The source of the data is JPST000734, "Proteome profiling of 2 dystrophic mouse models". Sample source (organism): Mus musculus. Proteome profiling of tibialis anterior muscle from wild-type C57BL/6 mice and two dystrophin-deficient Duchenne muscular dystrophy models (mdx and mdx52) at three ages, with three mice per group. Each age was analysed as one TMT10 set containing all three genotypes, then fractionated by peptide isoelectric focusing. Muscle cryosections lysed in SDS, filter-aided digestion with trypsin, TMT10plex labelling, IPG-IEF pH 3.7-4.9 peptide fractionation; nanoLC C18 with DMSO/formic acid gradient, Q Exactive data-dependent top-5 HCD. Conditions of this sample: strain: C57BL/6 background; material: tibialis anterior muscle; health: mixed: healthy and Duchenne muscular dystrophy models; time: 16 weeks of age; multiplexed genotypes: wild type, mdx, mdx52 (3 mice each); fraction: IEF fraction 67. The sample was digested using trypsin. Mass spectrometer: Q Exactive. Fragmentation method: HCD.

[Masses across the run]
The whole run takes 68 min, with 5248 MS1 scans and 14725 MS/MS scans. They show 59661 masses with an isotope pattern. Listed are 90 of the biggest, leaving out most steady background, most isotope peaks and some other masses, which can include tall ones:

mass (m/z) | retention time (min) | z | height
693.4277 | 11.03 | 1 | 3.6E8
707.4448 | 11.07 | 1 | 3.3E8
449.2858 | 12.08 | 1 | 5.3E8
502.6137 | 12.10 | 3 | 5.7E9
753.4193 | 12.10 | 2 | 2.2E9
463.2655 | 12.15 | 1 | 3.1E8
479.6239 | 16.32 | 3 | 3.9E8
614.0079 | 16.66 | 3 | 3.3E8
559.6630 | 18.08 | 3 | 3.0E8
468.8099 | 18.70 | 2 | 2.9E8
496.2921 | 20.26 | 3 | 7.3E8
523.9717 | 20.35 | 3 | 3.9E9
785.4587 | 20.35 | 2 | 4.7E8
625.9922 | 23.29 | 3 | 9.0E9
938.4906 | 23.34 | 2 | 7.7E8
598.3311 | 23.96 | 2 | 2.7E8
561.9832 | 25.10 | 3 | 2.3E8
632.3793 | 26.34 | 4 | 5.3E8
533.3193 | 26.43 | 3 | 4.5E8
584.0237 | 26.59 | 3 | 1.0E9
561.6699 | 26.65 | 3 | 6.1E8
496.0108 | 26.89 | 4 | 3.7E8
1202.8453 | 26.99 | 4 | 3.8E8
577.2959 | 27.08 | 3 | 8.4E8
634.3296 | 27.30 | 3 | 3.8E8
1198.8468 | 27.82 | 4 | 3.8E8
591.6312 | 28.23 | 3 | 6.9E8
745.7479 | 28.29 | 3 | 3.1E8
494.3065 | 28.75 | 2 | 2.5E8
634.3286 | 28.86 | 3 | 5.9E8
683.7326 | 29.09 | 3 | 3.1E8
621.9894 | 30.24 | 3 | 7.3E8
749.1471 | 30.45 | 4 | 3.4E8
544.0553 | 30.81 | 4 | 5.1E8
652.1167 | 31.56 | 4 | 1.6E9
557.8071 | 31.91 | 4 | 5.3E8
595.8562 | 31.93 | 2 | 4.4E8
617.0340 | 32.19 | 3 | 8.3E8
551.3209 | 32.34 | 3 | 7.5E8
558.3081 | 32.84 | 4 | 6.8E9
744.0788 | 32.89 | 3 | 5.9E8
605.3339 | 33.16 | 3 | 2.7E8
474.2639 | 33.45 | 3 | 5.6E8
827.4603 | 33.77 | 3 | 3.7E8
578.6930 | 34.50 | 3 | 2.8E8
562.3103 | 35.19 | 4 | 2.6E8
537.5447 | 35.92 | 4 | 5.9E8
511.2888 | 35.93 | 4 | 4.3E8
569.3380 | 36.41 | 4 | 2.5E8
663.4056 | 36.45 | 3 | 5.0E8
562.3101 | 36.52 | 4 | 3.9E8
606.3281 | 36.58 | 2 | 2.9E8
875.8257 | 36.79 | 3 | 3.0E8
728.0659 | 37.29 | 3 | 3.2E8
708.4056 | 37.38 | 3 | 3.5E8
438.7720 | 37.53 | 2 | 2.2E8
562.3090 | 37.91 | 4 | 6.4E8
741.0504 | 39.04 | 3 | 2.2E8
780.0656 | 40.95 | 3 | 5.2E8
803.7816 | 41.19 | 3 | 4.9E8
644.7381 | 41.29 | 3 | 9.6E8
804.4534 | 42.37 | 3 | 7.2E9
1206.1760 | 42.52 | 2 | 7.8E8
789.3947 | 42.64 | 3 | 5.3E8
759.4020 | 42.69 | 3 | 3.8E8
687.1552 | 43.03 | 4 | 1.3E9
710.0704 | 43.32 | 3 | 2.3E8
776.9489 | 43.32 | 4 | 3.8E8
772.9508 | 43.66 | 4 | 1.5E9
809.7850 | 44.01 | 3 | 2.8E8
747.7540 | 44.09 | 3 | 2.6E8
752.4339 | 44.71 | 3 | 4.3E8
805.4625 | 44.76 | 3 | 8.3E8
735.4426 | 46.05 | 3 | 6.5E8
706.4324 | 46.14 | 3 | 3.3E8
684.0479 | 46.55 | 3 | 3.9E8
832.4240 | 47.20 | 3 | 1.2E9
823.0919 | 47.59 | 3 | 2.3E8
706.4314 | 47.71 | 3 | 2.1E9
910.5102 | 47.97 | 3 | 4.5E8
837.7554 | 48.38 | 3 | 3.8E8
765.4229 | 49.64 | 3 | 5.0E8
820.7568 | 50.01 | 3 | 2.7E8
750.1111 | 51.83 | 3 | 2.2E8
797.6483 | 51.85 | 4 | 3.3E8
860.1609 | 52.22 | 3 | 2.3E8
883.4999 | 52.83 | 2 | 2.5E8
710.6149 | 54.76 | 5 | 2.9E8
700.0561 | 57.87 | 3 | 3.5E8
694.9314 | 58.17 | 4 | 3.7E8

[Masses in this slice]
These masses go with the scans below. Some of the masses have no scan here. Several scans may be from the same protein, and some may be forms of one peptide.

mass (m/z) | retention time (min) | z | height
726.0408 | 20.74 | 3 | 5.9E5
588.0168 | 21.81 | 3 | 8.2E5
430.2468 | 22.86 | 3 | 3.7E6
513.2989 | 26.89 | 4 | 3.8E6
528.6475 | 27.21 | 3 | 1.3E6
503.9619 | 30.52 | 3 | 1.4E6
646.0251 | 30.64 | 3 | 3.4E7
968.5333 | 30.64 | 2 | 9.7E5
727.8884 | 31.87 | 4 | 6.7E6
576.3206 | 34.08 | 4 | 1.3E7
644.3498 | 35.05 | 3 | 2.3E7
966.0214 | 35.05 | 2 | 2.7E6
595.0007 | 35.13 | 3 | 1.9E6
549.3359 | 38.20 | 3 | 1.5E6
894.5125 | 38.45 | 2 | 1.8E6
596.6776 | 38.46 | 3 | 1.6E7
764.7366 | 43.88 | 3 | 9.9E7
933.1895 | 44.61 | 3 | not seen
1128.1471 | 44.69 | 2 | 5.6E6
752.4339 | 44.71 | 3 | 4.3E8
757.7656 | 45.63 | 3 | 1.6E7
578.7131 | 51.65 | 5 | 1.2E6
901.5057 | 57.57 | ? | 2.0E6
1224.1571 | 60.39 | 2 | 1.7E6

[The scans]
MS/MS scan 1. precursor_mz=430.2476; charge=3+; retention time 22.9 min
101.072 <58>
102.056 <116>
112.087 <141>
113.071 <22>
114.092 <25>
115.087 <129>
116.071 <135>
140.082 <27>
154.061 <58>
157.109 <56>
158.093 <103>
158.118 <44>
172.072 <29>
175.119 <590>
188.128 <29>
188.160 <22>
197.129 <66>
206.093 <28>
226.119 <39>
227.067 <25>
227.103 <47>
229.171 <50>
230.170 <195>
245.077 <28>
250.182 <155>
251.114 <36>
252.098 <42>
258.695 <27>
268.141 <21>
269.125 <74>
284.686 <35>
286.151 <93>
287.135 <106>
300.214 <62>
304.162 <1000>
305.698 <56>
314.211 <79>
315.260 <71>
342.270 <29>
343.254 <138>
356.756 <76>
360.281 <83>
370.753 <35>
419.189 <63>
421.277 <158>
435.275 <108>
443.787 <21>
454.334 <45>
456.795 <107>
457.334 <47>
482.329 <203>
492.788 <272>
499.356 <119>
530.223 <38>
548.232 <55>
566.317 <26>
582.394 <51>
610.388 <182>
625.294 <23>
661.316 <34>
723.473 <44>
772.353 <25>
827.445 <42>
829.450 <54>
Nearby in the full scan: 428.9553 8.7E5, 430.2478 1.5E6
Sequence: (tmt)-LRQLEDER with an M+1 precursor
Est. probability: 99%
Lower-ranked matches: nothing close
Peak annotations: 175.119 -> y1 | 304.162 -> y2 | 419.189 -> y3 | 548.232 -> y4 | 661.316 -> y5 | 343.254 -> b1 | 499.356 -> b2 | 250.182 -> b2^2 | 314.211 -> b3^2 | 370.753 -> b4^2 | 435.275 -> b5^2 | 492.788 -> b6^2 | 157.109 -> y1-18 | 158.093 -> y1-17 | 286.151 -> y2-18 | 287.135 -> y2-17 | 530.223 -> y4-18 | 772.353 -> y6-17 | 482.329 -> b2-17 | 610.388 -> b3-17 | 305.698 -> b3-17^2 | 723.473 -> b4-17 | 315.260 -> a1 | 227.067 -> int. ED-18 | 245.077 -> int. ED | 101.072 -> immonium Q | 102.056 -> immonium E | 112.087 -> immonium R-17 | 230.170 -> cleaved tag

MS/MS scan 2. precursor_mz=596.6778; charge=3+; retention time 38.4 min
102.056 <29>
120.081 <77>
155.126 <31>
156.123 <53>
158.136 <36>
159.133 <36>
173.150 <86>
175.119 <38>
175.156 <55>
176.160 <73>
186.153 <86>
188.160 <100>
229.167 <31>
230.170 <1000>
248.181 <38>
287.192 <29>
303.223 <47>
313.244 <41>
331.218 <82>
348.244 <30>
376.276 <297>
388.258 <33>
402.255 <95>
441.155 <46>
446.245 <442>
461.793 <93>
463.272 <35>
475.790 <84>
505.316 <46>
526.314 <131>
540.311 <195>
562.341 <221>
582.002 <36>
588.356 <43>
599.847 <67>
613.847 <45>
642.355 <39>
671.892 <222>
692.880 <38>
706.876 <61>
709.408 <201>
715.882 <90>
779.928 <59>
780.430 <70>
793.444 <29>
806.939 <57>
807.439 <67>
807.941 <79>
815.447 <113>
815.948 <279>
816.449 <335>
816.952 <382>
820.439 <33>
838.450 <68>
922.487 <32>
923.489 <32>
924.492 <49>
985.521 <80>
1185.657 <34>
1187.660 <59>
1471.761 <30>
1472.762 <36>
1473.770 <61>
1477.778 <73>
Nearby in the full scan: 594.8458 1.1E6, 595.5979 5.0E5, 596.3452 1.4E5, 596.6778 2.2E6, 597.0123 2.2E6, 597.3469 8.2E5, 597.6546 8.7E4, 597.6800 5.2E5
Sequence: (tmt)-TDK(tmt)FEFGEK(tmt)
Est. probability: 99%
Lower-ranked matches: nothing close
Peak annotations: 376.276 -> y1 | 505.316 -> y2 | 562.341 -> y3 | 709.408 -> y4 | 838.450 -> y5 | 985.521 -> y6 | 671.892 -> y7^2 | 331.218 -> b1 | 446.245 -> b2 | 402.255 -> b3^2 | 475.790 -> b4^2 | 540.311 -> b5^2 | 613.847 -> b6^2 | 642.355 -> b7^2 | 706.876 -> b8^2 | 820.439 -> y5-18 | 303.223 -> a1 | 102.056 -> immonium E | 120.081 -> immonium F | 230.170 -> cleaved tag

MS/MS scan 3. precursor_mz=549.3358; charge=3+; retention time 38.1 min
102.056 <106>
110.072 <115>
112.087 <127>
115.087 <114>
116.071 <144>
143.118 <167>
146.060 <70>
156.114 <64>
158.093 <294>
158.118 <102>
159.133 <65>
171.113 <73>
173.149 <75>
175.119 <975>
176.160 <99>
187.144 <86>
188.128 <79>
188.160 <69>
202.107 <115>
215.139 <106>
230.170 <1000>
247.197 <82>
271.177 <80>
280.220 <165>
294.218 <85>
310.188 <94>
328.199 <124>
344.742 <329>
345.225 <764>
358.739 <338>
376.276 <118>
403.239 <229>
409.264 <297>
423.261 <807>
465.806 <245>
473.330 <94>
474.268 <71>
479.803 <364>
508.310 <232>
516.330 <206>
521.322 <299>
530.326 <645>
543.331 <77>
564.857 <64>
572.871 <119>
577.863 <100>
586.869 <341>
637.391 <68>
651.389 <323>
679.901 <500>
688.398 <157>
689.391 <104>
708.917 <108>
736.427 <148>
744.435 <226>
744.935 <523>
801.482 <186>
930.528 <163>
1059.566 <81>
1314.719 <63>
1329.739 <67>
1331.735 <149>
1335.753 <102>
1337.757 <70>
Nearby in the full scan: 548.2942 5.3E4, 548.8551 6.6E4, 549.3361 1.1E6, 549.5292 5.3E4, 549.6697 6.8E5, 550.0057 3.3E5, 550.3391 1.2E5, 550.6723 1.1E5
Sequence: (tmt)-K(tmt)EELTLEGIR
Est. probability: 99%
Lower-ranked matches: nothing close
Peak annotations: 175.119 -> y1 | 345.225 -> y3 | 474.268 -> y4 | 688.398 -> y6 | 801.482 -> y7 | 930.528 -> y8 | 1059.566 -> y9 | 294.218 -> b1^2 | 358.739 -> b2^2 | 423.261 -> b3^2 | 479.803 -> b4^2 | 530.326 -> b5^2 | 586.869 -> b6^2 | 651.389 -> b7^2 | 679.901 -> b8^2 | 158.093 -> y1-17 | 271.177 -> y2-17 | 328.199 -> y3-17 | 521.322 -> b5-18^2 | 577.863 -> b6-18^2 | 543.331 -> p-18^3 | 143.118 -> int. GI-28 | 171.113 -> int. GI | 187.144 -> int. LT-28 | 215.139 -> int. LT | 102.056 -> immonium E | 112.087 -> immonium R-17 | 230.170 -> cleaved tag

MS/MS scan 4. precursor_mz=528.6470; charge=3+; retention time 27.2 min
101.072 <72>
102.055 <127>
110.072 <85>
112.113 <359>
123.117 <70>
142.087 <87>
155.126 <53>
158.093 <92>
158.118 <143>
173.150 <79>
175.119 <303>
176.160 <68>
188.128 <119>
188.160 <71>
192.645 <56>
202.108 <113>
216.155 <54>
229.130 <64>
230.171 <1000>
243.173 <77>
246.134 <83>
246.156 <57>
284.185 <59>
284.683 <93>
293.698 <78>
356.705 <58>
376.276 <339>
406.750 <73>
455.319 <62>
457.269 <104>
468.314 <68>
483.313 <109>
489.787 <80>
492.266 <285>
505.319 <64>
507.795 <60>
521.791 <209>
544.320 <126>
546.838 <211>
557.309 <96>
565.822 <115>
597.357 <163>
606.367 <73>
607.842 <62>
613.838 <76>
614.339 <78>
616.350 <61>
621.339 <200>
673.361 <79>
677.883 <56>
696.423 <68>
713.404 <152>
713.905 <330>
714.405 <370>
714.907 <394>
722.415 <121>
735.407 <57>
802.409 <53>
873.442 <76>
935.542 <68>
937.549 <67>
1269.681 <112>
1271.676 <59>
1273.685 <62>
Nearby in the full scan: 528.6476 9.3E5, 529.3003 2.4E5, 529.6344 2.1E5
Sequence: (tmt)-FDK(tmt)ETEK(tmt)
Est. probability: 90%
Lower-ranked matches: nothing close
Peak annotations: 376.276 -> y1 | 505.319 -> y2 | 606.367 -> y3 | 735.407 -> y4 | 546.838 -> y5^2 | 492.266 -> b2 | 489.787 -> b4^2 | 102.055 -> immonium E | 230.171 -> cleaved tag

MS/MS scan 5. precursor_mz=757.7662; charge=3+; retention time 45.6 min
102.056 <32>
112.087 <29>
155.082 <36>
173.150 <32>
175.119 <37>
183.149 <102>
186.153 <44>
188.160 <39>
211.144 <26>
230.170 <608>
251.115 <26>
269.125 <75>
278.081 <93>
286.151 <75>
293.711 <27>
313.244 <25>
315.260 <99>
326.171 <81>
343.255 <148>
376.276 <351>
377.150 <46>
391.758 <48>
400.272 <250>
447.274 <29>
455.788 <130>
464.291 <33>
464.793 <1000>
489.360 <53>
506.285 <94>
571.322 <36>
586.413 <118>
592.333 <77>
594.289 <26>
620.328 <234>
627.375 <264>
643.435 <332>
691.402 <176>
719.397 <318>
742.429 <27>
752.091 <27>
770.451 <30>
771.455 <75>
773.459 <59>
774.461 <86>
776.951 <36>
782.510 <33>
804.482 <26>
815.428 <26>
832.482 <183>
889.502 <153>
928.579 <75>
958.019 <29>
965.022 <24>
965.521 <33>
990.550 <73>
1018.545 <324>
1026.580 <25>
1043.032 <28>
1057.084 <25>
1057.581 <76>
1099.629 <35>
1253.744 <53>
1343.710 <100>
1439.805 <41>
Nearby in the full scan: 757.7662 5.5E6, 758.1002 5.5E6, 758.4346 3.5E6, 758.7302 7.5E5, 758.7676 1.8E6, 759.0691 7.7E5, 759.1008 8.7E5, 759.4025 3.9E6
Sequence: (tmt)-IM(diox)NVIGEPIDERGPIK(tmt)
Est. probability: 90%
Lower-ranked matches: nothing close
Peak annotations: 376.276 -> y1 | 489.360 -> y2 | 586.413 -> y3 | 293.711 -> y3^2 | 643.435 -> y4 | 400.272 -> y5^2 | 928.579 -> y6 | 464.793 -> y6^2 | 1253.744 -> y9 | 627.375 -> y9^2 | 1439.805 -> y11 | 776.951 -> y12^2 | 965.022 -> y15^2 | 343.255 -> b1 | 506.285 -> b2 | 620.328 -> b3 | 719.397 -> b4 | 832.482 -> b5 | 889.502 -> b6 | 1018.545 -> b7 | 1343.710 -> b10 | 782.510 -> y5-17 | 391.758 -> y5-17^2 | 455.788 -> y6-18^2 | 1026.580 -> y7-17 | 315.260 -> a1 | 592.333 -> a3 | 691.402 -> a4 | 804.482 -> a5 | 990.550 -> a7 | 752.091 -> p-17^3 | 155.082 -> int. GP | 183.149 -> int. PI-28 | 211.144 -> int. PI | 278.081 -> int. M(diox)N | 286.151 -> int. ER | 326.171 -> int. PID | 377.150 -> int. M(diox)NV | 102.056 -> immonium E | 112.087 -> immonium R-17 | 230.170 -> cleaved tag | 965.521 -> y15^2 M+1

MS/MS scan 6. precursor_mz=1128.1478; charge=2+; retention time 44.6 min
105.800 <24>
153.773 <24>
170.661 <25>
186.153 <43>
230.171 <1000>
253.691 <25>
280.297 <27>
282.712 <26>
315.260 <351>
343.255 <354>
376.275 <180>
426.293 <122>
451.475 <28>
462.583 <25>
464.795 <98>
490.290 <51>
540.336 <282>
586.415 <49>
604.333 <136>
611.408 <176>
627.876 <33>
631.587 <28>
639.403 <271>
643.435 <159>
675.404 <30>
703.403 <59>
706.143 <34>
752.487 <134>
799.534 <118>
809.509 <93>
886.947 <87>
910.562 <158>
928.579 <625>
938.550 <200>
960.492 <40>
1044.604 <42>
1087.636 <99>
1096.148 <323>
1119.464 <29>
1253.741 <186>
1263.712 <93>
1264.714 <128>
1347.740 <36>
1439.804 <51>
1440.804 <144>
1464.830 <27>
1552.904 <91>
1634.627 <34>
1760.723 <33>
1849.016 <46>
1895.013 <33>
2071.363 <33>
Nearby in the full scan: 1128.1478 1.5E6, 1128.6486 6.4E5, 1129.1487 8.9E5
Compared with scan 5, the neutral mass is about 16.00 Da lighter. Shared peaks include scan 5's b1, y1, y3, y4, y6, y9 and y11. Moved by the same mass: scan 5's b2 to 490.290, b3 to 604.333, b4 to 703.403.
Sequence: (tmt)-IM(ox)NVIGEPIDERGPIK(tmt)
Est. probability: 99%
Lower-ranked matches: nothing close
Peak annotations: 376.275 -> y1 | 586.415 -> y3 | 643.435 -> y4 | 799.534 -> y5 | 928.579 -> y6 | 1253.741 -> y9 | 1439.804 -> y11 | 1552.904 -> y12 | 343.255 -> b1 | 490.290 -> b2 | 604.333 -> b3 | 703.403 -> b4 | 910.562 -> y6-18 | 1895.013 -> y15-18 | 426.293 -> b2-64 | 540.336 -> b3-64 | 639.403 -> b4-64 | 752.487 -> b5-64 | 809.509 -> b6-64 | 938.550 -> b7-64 | 1263.712 -> b10-64 | 315.260 -> a1 | 675.404 -> a4 | 1096.148 -> p-64^2 | 230.171 -> cleaved tag | 1264.714 -> b10-64 M+1

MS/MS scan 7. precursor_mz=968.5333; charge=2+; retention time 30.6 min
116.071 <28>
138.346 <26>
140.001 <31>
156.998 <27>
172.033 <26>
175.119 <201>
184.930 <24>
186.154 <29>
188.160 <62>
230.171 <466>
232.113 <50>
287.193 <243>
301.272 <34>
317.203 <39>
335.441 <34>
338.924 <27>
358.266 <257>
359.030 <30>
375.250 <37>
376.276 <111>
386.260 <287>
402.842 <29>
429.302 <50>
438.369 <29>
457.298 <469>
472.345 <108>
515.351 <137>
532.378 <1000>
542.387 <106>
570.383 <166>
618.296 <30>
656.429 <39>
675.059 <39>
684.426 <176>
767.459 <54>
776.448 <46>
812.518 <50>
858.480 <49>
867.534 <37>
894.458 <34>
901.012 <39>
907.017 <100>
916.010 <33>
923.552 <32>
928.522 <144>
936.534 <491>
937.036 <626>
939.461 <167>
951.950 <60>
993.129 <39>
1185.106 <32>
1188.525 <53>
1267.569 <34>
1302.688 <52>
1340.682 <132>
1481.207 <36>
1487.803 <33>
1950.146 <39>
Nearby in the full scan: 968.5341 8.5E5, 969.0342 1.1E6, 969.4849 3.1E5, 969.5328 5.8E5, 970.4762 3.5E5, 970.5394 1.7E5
Sequence: (tmt)-GVAINM(ox)VTEEDK(tmt)R
Est. probability: 99%
Lower-ranked matches: nothing close
Peak annotations: 175.119 -> y1 | 532.378 -> y2 | 776.448 -> y4 | 287.193 -> b1 | 386.260 -> b2 | 457.298 -> b3 | 570.383 -> b4 | 684.426 -> b5 | 515.351 -> y2-17 | 1302.688 -> y9-64 | 767.459 -> b6-64 | 358.266 -> a2 | 429.302 -> a3 | 542.387 -> a4 | 656.429 -> a5 | 936.534 -> p-64^2 | 230.171 -> cleaved tag | 937.036 -> p-64^2 M+1

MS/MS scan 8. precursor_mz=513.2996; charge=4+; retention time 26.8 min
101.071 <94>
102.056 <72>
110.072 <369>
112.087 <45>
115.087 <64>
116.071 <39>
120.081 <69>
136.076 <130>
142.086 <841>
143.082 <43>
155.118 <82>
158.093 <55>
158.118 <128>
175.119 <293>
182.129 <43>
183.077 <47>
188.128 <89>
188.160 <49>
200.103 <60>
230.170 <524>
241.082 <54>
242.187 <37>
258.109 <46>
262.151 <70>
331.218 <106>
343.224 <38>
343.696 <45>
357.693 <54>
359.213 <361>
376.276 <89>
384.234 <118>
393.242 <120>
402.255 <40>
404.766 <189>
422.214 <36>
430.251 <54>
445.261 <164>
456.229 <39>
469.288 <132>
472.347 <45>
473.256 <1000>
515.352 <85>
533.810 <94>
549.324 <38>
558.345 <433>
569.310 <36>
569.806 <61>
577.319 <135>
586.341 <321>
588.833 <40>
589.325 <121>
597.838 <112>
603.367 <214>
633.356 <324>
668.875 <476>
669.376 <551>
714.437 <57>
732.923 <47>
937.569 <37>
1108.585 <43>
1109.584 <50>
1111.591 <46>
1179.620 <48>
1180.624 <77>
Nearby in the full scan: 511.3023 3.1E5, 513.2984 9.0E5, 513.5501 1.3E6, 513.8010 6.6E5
Sequence: ENLK(tmt)AAQEEYIK(tmt)R
Est. probability: 99%
Lower-ranked matches: nothing close
Peak annotations: 175.119 -> y1 | 404.766 -> y4^2 | 937.569 -> y5 | 469.288 -> y5^2 | 533.810 -> y6^2 | 597.838 -> y7^2 | 633.356 -> y8^2 | 668.875 -> y9^2 | 714.437 -> b4 | 393.242 -> b5^2 | 158.093 -> y1-17 | 515.352 -> y2-17 | 588.833 -> y7-18^2 | 589.325 -> y7-17^2 | 384.234 -> b5-18^2 | 102.056 -> a1 | 101.071 -> immonium Q | 112.087 -> immonium R-17 | 136.076 -> immonium Y | 230.170 -> cleaved tag | 669.376 -> y9^2 M+1

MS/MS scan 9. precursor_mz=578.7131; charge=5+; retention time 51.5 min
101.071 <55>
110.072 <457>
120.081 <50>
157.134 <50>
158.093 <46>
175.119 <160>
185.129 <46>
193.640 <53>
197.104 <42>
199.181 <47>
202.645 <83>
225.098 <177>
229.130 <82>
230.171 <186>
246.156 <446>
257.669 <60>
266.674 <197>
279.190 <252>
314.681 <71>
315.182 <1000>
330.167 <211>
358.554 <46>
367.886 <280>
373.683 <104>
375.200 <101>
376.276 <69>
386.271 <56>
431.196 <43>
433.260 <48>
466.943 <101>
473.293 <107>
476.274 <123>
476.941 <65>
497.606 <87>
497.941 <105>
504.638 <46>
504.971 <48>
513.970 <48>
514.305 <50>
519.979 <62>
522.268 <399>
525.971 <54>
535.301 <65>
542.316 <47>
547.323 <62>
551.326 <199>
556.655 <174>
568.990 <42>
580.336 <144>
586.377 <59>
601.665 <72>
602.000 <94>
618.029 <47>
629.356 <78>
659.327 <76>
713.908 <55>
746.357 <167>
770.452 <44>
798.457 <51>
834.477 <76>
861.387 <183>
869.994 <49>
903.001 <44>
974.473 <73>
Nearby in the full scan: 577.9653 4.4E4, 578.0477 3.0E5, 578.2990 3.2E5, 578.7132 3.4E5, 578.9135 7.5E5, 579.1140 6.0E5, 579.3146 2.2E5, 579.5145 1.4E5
Sequence: (tmt)-RQN(deam)K(tmt)DLM(ox)ELQALIDSHFEAR
Est. probability: 98%
Lower-ranked matches: nothing close
Peak annotations: 175.119 -> y1 | 246.156 -> y2 | 375.200 -> y3 | 522.268 -> y4 | 659.327 -> y5 | 330.167 -> y5^2 | 746.357 -> y6 | 373.683 -> y6^2 | 861.387 -> y7 | 431.196 -> y7^2 | 974.473 -> y8 | 386.271 -> b1 | 193.640 -> b1^2 | 257.669 -> b2^2 | 629.356 -> b3 | 315.182 -> b3^2 | 551.326 -> b5^2 | 367.886 -> b5^3 | 497.606 -> b8^3 | 535.301 -> b9^3 | 601.665 -> b11^3 | 158.093 -> y1-17 | 229.130 -> y2-17 | 542.316 -> b5-18^2 | 157.134 -> int. AL-28 | 185.129 -> int. AL | 197.104 -> int. SH-28 | 225.098 -> int. SH | 473.293 -> int. N(deam)K(tmt) | 586.377 -> int. K(tmt)DL | 101.071 -> immonium Q | 110.072 -> immonium H | 120.081 -> immonium F | 230.171 -> cleaved tag | 497.941 -> b8^3 M+1 | 602.000 -> b11^3 M+1

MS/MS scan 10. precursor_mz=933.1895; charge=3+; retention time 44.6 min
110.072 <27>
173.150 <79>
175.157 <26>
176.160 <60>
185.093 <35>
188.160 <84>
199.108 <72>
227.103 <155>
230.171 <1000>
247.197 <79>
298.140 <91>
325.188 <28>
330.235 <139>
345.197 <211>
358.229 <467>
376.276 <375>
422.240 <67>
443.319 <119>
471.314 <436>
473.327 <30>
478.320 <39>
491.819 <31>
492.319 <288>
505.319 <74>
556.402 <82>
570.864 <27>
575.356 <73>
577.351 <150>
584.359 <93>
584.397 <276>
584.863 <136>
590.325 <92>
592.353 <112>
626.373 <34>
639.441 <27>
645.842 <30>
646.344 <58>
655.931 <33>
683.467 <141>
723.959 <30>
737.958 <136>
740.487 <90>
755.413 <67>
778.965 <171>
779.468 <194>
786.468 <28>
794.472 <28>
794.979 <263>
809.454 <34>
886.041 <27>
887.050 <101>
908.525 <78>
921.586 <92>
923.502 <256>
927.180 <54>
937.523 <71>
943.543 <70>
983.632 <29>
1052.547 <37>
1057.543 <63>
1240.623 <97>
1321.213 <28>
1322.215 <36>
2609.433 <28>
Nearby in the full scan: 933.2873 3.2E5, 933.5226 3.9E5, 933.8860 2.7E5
Sequence: (tmt)-QLIVGVNK(tmt)MDSTEPAYSEK(tmt) with an M+1 precursor
Est. probability: 99%
Lower-ranked matches: nothing close
Peak annotations: 376.276 -> y1 | 505.319 -> y2 | 592.353 -> y3 | 755.413 -> y4 | 923.502 -> y6 | 1052.547 -> y7 | 1240.623 -> y9 | 1057.543 -> y15^2 | 358.229 -> b1 | 471.314 -> b2 | 584.397 -> b3 | 683.467 -> b4 | 740.487 -> b5 | 655.931 -> b8^2 | 778.965 -> b10^2 | 937.523 -> b13^2 | 330.235 -> a1 | 443.319 -> a2 | 556.402 -> a3 | 927.180 -> p-17^3 | 199.108 -> int. EP-28 | 227.103 -> int. EP | 298.140 -> int. EPA | 230.171 -> cleaved tag | 779.468 -> b10^2 M+1

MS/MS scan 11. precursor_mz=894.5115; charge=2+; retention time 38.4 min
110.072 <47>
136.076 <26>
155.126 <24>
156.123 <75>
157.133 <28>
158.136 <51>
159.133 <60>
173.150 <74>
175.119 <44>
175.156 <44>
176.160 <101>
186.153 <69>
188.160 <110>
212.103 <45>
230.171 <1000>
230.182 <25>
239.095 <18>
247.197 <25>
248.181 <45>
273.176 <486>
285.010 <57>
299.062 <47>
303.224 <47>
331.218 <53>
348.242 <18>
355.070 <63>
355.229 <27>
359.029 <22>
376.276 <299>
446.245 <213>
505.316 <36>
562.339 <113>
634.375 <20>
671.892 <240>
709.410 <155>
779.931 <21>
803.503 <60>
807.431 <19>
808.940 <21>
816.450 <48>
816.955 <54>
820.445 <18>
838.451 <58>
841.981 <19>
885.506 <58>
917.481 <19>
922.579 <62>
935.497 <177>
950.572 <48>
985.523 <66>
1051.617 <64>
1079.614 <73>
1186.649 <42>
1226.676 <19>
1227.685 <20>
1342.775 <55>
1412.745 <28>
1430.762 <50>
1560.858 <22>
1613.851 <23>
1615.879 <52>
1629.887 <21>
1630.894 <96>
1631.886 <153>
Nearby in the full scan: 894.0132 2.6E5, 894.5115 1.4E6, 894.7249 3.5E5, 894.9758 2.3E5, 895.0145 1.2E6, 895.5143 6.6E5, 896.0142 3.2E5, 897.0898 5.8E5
The same neutral mass as scan 2, in a different charge state and at about the same time. Shared peaks include that scan's b2, y1, y2, y3, y4, y5, y6 and y7^2.
Sequence: (tmt)-TDK(tmt)FEFGEK(tmt)
Est. probability: 99%
Lower-ranked matches: nothing close
Peak annotations: 376.276 -> y1 | 505.316 -> y2 | 562.339 -> y3 | 709.410 -> y4 | 838.451 -> y5 | 985.523 -> y6 | 1342.775 -> y7 | 671.892 -> y7^2 | 331.218 -> b1 | 446.245 -> b2 | 803.503 -> b3 | 950.572 -> b4 | 1079.614 -> b5 | 1226.676 -> b6 | 1412.745 -> b8 | 820.445 -> y5-18 | 303.224 -> a1 | 922.579 -> a4 | 1051.617 -> a5 | 885.506 -> p-18^2 | 634.375 -> int. K(tmt)FE | 230.171 -> cleaved tag | 1227.685 -> b6 M+1

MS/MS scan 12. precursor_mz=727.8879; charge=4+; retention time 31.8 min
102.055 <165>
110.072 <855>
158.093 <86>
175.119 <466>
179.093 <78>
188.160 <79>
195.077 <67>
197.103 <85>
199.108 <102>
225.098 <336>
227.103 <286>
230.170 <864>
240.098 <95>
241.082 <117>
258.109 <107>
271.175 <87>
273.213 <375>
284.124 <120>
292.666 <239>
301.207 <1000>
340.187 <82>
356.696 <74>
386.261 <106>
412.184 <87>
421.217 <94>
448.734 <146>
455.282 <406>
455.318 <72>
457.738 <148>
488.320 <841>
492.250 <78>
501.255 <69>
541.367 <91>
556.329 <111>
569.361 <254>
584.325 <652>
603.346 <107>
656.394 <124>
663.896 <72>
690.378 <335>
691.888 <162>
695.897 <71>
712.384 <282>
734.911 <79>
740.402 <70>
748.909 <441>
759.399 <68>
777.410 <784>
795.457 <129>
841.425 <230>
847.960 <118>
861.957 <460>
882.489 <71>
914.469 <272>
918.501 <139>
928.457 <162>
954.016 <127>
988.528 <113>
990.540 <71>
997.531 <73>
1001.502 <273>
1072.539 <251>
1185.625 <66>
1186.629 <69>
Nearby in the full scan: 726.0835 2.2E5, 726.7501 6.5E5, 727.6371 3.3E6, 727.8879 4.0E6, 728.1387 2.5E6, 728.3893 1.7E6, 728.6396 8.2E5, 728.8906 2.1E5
Sequence: (tmt)-APGEQESPK(tmt)NPEIASHSSDSLLR with an M+1 precursor
Est. probability: 99%
Lower-ranked matches: nothing close
Peak annotations: 175.119 -> y1 | 488.320 -> y4 | 603.346 -> y5 | 690.378 -> y6 | 777.410 -> y7 | 914.469 -> y8 | 457.738 -> y8^2 | 1001.502 -> y9 | 501.255 -> y9^2 | 1072.539 -> y10 | 1185.625 -> y11 | 990.540 -> y16^2 | 301.207 -> b1 | 455.282 -> b3 | 584.325 -> b4 | 712.384 -> b5 | 841.425 -> b6 | 928.457 -> b7 | 691.888 -> b9^2 | 748.909 -> b10^2 | 861.957 -> b12^2 | 918.501 -> b13^2 | 954.016 -> b14^2 | 997.531 -> b15^2 | 158.093 -> y1-17 | 271.175 -> y2-17 | 759.399 -> y7-18 | 448.734 -> y8-18^2 | 492.250 -> y9-18^2 | 740.402 -> b10-17^2 | 988.528 -> b15-18^2 | 273.213 -> a1 | 556.329 -> a4 | 197.103 -> int. SH-28 | 199.108 -> int. PE-28 | 225.098 -> int. SH | 227.103 -> int. PE | 240.098 -> int. EQ-18 | 258.109 -> int. EQ | 284.124 -> int. PGE | 340.187 -> int. PEI | 412.184 -> int. PGEQ | 455.318 -> int. PK(tmt) | 569.361 -> int. PK(tmt)N | 656.394 -> int. SPK(tmt)N | 795.457 -> int. PK(tmt)NPE | 102.055 -> immonium E | 110.072 -> immonium H | 230.170 -> cleaved tag | 1186.629 -> y11 M+1

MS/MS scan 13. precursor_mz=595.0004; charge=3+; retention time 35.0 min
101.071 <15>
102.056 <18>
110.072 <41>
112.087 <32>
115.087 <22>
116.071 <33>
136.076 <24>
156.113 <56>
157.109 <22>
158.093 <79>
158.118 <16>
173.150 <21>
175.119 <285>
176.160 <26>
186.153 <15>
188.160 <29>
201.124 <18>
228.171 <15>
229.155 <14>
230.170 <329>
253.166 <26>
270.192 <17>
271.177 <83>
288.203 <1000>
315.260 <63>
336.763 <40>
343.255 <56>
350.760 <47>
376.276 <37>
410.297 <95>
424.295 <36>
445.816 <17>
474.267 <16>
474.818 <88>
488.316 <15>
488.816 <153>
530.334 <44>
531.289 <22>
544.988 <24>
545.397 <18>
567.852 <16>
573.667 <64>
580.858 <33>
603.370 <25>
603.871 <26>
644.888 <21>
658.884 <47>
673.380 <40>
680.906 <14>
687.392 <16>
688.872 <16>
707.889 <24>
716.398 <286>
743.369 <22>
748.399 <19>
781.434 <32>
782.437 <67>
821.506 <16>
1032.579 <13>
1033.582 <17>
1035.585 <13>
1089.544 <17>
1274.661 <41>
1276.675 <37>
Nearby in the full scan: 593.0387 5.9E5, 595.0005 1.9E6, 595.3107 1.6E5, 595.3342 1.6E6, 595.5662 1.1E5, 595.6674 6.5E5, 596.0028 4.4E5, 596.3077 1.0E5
Sequence: (tmt)-IK(tmt)FEM(ox)EQN(deam)LR
Est. probability: 99%
Lower-ranked matches: nothing close
Peak annotations: 175.119 -> y1 | 288.203 -> y2 | 531.289 -> y4 | 343.255 -> b1 | 350.760 -> b2^2 | 424.295 -> b3^2 | 488.816 -> b4^2 | 748.399 -> b8^2 | 157.109 -> y1-18 | 158.093 -> y1-17 | 270.192 -> y2-18 | 271.177 -> y2-17 | 743.369 -> y6-64 | 315.260 -> a1 | 573.667 -> p-64^3 | 101.071 -> immonium Q | 102.056 -> immonium E | 112.087 -> immonium R-17 | 230.170 -> cleaved tag

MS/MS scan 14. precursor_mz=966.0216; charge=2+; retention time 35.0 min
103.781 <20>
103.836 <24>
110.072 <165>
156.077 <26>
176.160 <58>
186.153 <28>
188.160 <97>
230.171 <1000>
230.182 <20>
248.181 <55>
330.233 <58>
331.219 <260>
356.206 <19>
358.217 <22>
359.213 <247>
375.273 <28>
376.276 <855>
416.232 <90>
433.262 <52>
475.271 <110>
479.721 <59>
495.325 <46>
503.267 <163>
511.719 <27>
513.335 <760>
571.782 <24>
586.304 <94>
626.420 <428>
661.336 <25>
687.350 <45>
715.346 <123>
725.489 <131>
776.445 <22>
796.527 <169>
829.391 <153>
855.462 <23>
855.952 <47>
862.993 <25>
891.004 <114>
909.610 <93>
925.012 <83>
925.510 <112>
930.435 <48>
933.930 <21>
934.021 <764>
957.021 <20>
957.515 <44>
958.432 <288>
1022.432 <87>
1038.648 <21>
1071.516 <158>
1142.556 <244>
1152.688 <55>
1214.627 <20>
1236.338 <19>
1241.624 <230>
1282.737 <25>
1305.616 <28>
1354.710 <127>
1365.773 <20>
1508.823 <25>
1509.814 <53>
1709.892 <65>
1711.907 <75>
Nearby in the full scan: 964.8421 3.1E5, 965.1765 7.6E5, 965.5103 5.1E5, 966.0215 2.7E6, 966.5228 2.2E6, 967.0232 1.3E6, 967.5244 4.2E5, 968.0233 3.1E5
Sequence: (tmt)-EGSM(ox)ENEIAVLHK(tmt)
Est. probability: 99%
Lower-ranked matches: nothing close
Peak annotations: 376.276 -> y1 | 513.335 -> y2 | 626.420 -> y3 | 725.489 -> y4 | 796.527 -> y5 | 909.610 -> y6 | 1038.648 -> y7 | 1152.688 -> y8 | 359.213 -> b1 | 416.232 -> b2 | 503.267 -> b3 | 1022.432 -> b7 | 1305.616 -> b10 | 495.325 -> y2-18 | 1508.823 -> y12-64 | 586.304 -> b4-64 | 715.346 -> b5-64 | 829.391 -> b6-64 | 958.432 -> b7-64 | 1071.516 -> b8-64 | 1142.556 -> b9-64 | 1241.624 -> b10-64 | 1354.710 -> b11-64 | 331.219 -> a1 | 475.271 -> a3 | 934.021 -> p-64^2 | 957.021 -> p-18^2 | 957.515 -> p-17^2 | 110.072 -> immonium H | 230.171 -> cleaved tag

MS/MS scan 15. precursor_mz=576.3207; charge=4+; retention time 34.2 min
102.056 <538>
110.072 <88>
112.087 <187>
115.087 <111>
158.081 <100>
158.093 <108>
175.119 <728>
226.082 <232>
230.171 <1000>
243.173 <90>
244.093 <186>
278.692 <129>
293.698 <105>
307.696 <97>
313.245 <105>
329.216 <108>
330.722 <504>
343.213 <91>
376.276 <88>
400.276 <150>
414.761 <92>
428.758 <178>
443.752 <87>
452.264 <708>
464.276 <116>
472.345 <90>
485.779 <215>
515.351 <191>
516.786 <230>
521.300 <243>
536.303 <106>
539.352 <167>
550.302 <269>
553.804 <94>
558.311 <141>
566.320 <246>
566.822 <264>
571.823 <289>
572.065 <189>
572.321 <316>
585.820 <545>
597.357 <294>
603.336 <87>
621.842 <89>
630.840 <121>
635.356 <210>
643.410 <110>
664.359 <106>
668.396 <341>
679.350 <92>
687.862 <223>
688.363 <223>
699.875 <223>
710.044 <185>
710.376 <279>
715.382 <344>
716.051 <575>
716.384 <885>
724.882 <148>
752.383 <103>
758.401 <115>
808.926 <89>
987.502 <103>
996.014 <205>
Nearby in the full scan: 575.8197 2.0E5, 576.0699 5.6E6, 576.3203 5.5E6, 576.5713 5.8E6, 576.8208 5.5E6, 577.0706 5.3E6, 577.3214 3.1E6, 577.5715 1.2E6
Sequence: (tmt)-VRELEWEVENEQK(tmt)R
Est. probability: 75%
Lower-ranked matches: nothing close
Peak annotations: 175.119 -> y1 | 330.722 -> y3^2 | 452.264 -> y5^2 | 516.786 -> y6^2 | 566.320 -> y7^2 | 630.840 -> y8^2 | 243.173 -> b2^2 | 307.696 -> b3^2 | 428.758 -> b5^2 | 158.093 -> y1-17 | 515.351 -> y2-17 | 643.410 -> y3-17 | 443.752 -> y5-17^2 | 621.842 -> y8-18^2 | 597.357 -> b3-17 | 571.823 -> p-18^4 | 572.065 -> p-17^4 | 102.056 -> immonium E | 112.087 -> immonium R-17 | 230.171 -> cleaved tag | 566.822 -> y7^2 M+1 | 572.321 -> p-17^4 M+1

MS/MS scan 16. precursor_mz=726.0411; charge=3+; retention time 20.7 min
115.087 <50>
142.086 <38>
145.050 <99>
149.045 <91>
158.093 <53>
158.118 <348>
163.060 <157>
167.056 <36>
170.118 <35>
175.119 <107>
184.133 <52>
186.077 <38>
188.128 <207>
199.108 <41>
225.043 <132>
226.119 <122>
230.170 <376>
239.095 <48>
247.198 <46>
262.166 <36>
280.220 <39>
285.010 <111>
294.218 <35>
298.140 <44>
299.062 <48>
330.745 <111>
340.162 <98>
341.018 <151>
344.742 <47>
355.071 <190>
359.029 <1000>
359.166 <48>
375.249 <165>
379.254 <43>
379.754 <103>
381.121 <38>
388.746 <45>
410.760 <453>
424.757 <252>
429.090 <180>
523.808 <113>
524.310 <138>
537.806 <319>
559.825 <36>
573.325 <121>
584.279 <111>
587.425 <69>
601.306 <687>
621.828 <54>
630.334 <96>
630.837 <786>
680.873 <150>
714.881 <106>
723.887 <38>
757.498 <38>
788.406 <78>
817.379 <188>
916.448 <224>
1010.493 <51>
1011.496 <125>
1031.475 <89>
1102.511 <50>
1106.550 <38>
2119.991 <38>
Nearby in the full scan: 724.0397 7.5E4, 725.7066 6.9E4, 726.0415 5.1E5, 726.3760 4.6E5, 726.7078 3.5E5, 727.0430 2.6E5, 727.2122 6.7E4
Sequence: (tmt)-K(tmt)TC(cam)PEADVSEPQNSR
Est. probability: 99%
Lower-ranked matches: nothing close
Peak annotations: 175.119 -> y1 | 601.306 -> y5 | 817.379 -> y7 | 916.448 -> y8 | 1031.475 -> y9 | 1102.511 -> y10 | 587.425 -> b1 | 294.218 -> b1^2 | 344.742 -> b2^2 | 424.757 -> b3^2 | 537.806 -> b5^2 | 573.325 -> b6^2 | 630.837 -> b7^2 | 723.887 -> b9^2 | 788.406 -> b10^2 | 158.093 -> y1-17 | 359.166 -> y3-17 | 584.279 -> y5-17 | 621.828 -> b7-18^2 | 714.881 -> b9-18^2 | 298.140 -> int. PEA | 340.162 -> int. PQN | 230.170 -> cleaved tag

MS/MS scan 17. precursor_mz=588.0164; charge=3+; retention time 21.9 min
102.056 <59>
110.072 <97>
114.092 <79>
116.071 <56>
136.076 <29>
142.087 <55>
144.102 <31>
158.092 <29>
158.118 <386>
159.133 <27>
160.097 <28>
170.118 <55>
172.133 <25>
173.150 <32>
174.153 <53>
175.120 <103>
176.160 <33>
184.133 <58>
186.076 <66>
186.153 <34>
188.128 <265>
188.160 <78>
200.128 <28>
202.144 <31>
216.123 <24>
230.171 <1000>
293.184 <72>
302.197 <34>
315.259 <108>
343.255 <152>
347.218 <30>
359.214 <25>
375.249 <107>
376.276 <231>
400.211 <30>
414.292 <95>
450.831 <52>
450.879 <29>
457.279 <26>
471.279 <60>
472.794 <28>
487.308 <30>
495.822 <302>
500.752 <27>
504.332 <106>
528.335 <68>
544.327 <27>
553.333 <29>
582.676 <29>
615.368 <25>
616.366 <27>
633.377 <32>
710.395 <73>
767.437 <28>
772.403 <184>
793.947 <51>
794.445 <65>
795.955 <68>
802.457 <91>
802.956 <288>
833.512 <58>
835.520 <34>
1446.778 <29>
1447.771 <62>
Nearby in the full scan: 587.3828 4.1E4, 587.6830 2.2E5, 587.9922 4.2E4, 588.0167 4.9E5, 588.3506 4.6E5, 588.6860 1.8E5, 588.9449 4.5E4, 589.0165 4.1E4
Sequence: (tmt)-LANEDK(tmt)EQK(tmt)
Est. probability: 99%
Lower-ranked matches: nothing close
Peak annotations: 376.276 -> y1 | 504.332 -> y2 | 633.377 -> y3 | 495.822 -> y4^2 | 553.333 -> y5^2 | 710.395 -> y8^2 | 343.255 -> b1 | 414.292 -> b2 | 528.335 -> b3 | 772.403 -> b5 | 487.308 -> y2-17 | 615.368 -> y3-18 | 544.327 -> y5-18^2 | 315.259 -> a1 | 102.056 -> immonium E | 230.171 -> cleaved tag

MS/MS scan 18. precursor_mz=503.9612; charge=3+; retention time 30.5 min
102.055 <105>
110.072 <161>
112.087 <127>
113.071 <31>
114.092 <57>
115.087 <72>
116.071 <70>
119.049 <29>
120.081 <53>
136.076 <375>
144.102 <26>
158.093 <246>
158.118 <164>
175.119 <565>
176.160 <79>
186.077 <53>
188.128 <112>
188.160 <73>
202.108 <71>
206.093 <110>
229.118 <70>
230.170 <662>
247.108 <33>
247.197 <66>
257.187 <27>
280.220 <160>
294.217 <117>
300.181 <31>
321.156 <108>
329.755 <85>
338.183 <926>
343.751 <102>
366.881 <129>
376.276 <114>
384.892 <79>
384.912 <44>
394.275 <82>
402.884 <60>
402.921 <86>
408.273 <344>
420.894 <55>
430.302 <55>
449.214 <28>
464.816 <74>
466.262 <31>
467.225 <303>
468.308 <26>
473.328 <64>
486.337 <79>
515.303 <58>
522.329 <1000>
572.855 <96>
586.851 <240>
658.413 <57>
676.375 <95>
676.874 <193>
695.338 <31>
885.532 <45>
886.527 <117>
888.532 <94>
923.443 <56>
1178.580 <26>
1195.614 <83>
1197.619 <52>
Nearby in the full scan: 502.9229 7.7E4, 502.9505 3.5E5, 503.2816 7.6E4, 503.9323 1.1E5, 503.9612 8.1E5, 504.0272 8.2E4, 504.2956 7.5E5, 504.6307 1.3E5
Sequence: (tmt)-K(tmt)VELDEYR
Est. probability: 99%
Lower-ranked matches: nothing close
Peak annotations: 175.119 -> y1 | 338.183 -> y2 | 467.225 -> y3 | 695.338 -> y5 | 923.443 -> y7 | 294.217 -> b1^2 | 343.751 -> b2^2 | 408.273 -> b3^2 | 464.816 -> b4^2 | 522.329 -> b5^2 | 586.851 -> b6^2 | 158.093 -> y1-17 | 321.156 -> y2-17 | 449.214 -> y3-18 | 229.118 -> int. VE | 102.055 -> immonium E | 112.087 -> immonium R-17 | 136.076 -> immonium Y | 230.170 -> cleaved tag

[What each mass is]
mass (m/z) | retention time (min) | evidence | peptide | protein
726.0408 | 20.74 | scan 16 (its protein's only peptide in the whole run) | (tmt)-K(tmt)TC(cam)PEADVSEPQNSR | Eya4 (rests on one peptide)
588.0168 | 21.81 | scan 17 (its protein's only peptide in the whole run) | (tmt)-LANEDK(tmt)EQK(tmt) | Crocc (rests on one peptide)
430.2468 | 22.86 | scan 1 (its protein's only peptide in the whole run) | (tmt)-LRQLEDER with an M+1 precursor | Myh11 (rests on one peptide)
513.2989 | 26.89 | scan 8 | ENLK(tmt)AAQEEYIK(tmt)R | Aldoa
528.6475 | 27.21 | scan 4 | (tmt)-FDK(tmt)ETEK(tmt) | Arhgap10
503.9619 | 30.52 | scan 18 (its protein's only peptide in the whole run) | (tmt)-K(tmt)VELDEYR | Smc5 (rests on one peptide)
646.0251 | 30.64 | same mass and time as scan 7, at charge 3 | (tmt)-GVAINM(ox)VTEEDK(tmt)R | Eif4a1
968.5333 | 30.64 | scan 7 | (tmt)-GVAINM(ox)VTEEDK(tmt)R | Eif4a1
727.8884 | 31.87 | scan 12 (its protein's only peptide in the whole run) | (tmt)-APGEQESPK(tmt)NPEIASHSSDSLLR with an M+1 precursor | CEFIP (rests on one peptide)
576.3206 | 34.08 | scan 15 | (tmt)-VRELEWEVENEQK(tmt)R (uncertain) | -
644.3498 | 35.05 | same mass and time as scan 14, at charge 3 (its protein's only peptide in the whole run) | (tmt)-EGSM(ox)ENEIAVLHK(tmt) | Camk1 (rests on one peptide)
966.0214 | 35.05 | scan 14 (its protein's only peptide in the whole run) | (tmt)-EGSM(ox)ENEIAVLHK(tmt) | Camk1 (rests on one peptide)
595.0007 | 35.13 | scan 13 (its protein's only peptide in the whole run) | (tmt)-IK(tmt)FEM(ox)EQN(deam)LR | KRT9 of Homo sapiens (or a close relative), a contaminant (rests on one peptide)
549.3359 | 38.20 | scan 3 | (tmt)-K(tmt)EELTLEGIR | Eif4a1
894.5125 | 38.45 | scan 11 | (tmt)-TDK(tmt)FEFGEK(tmt) | Tnnt3
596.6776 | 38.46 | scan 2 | (tmt)-TDK(tmt)FEFGEK(tmt) | Tnnt3
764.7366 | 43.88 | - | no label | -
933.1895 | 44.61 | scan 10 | (tmt)-QLIVGVNK(tmt)MDSTEPAYSEK(tmt) with an M+1 precursor | Eef1a2
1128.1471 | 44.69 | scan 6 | (tmt)-IM(ox)NVIGEPIDERGPIK(tmt) | Atp5f1b
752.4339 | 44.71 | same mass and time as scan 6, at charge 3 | (tmt)-IM(ox)NVIGEPIDERGPIK(tmt) | Atp5f1b
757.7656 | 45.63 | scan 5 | (tmt)-IM(diox)NVIGEPIDERGPIK(tmt) | Atp5f1b
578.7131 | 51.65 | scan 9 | (tmt)-RQN(deam)K(tmt)DLM(ox)ELQALIDSHFEAR | Tnnt3
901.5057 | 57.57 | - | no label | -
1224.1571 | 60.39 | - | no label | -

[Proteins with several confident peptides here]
- Scans 2, 9 and 11: 2 peptides of Troponin T, fast skeletal muscle (Tnnt3, Q9QZ47). These scans cover residues 77-96 and 226-234 of its 272 residues.
- Scans 3 and 7: 2 peptides of Eukaryotic initiation factor 4A-I (Eif4a1, P60843). These scans cover residues 238-247 and 370-382 of its 406 residues.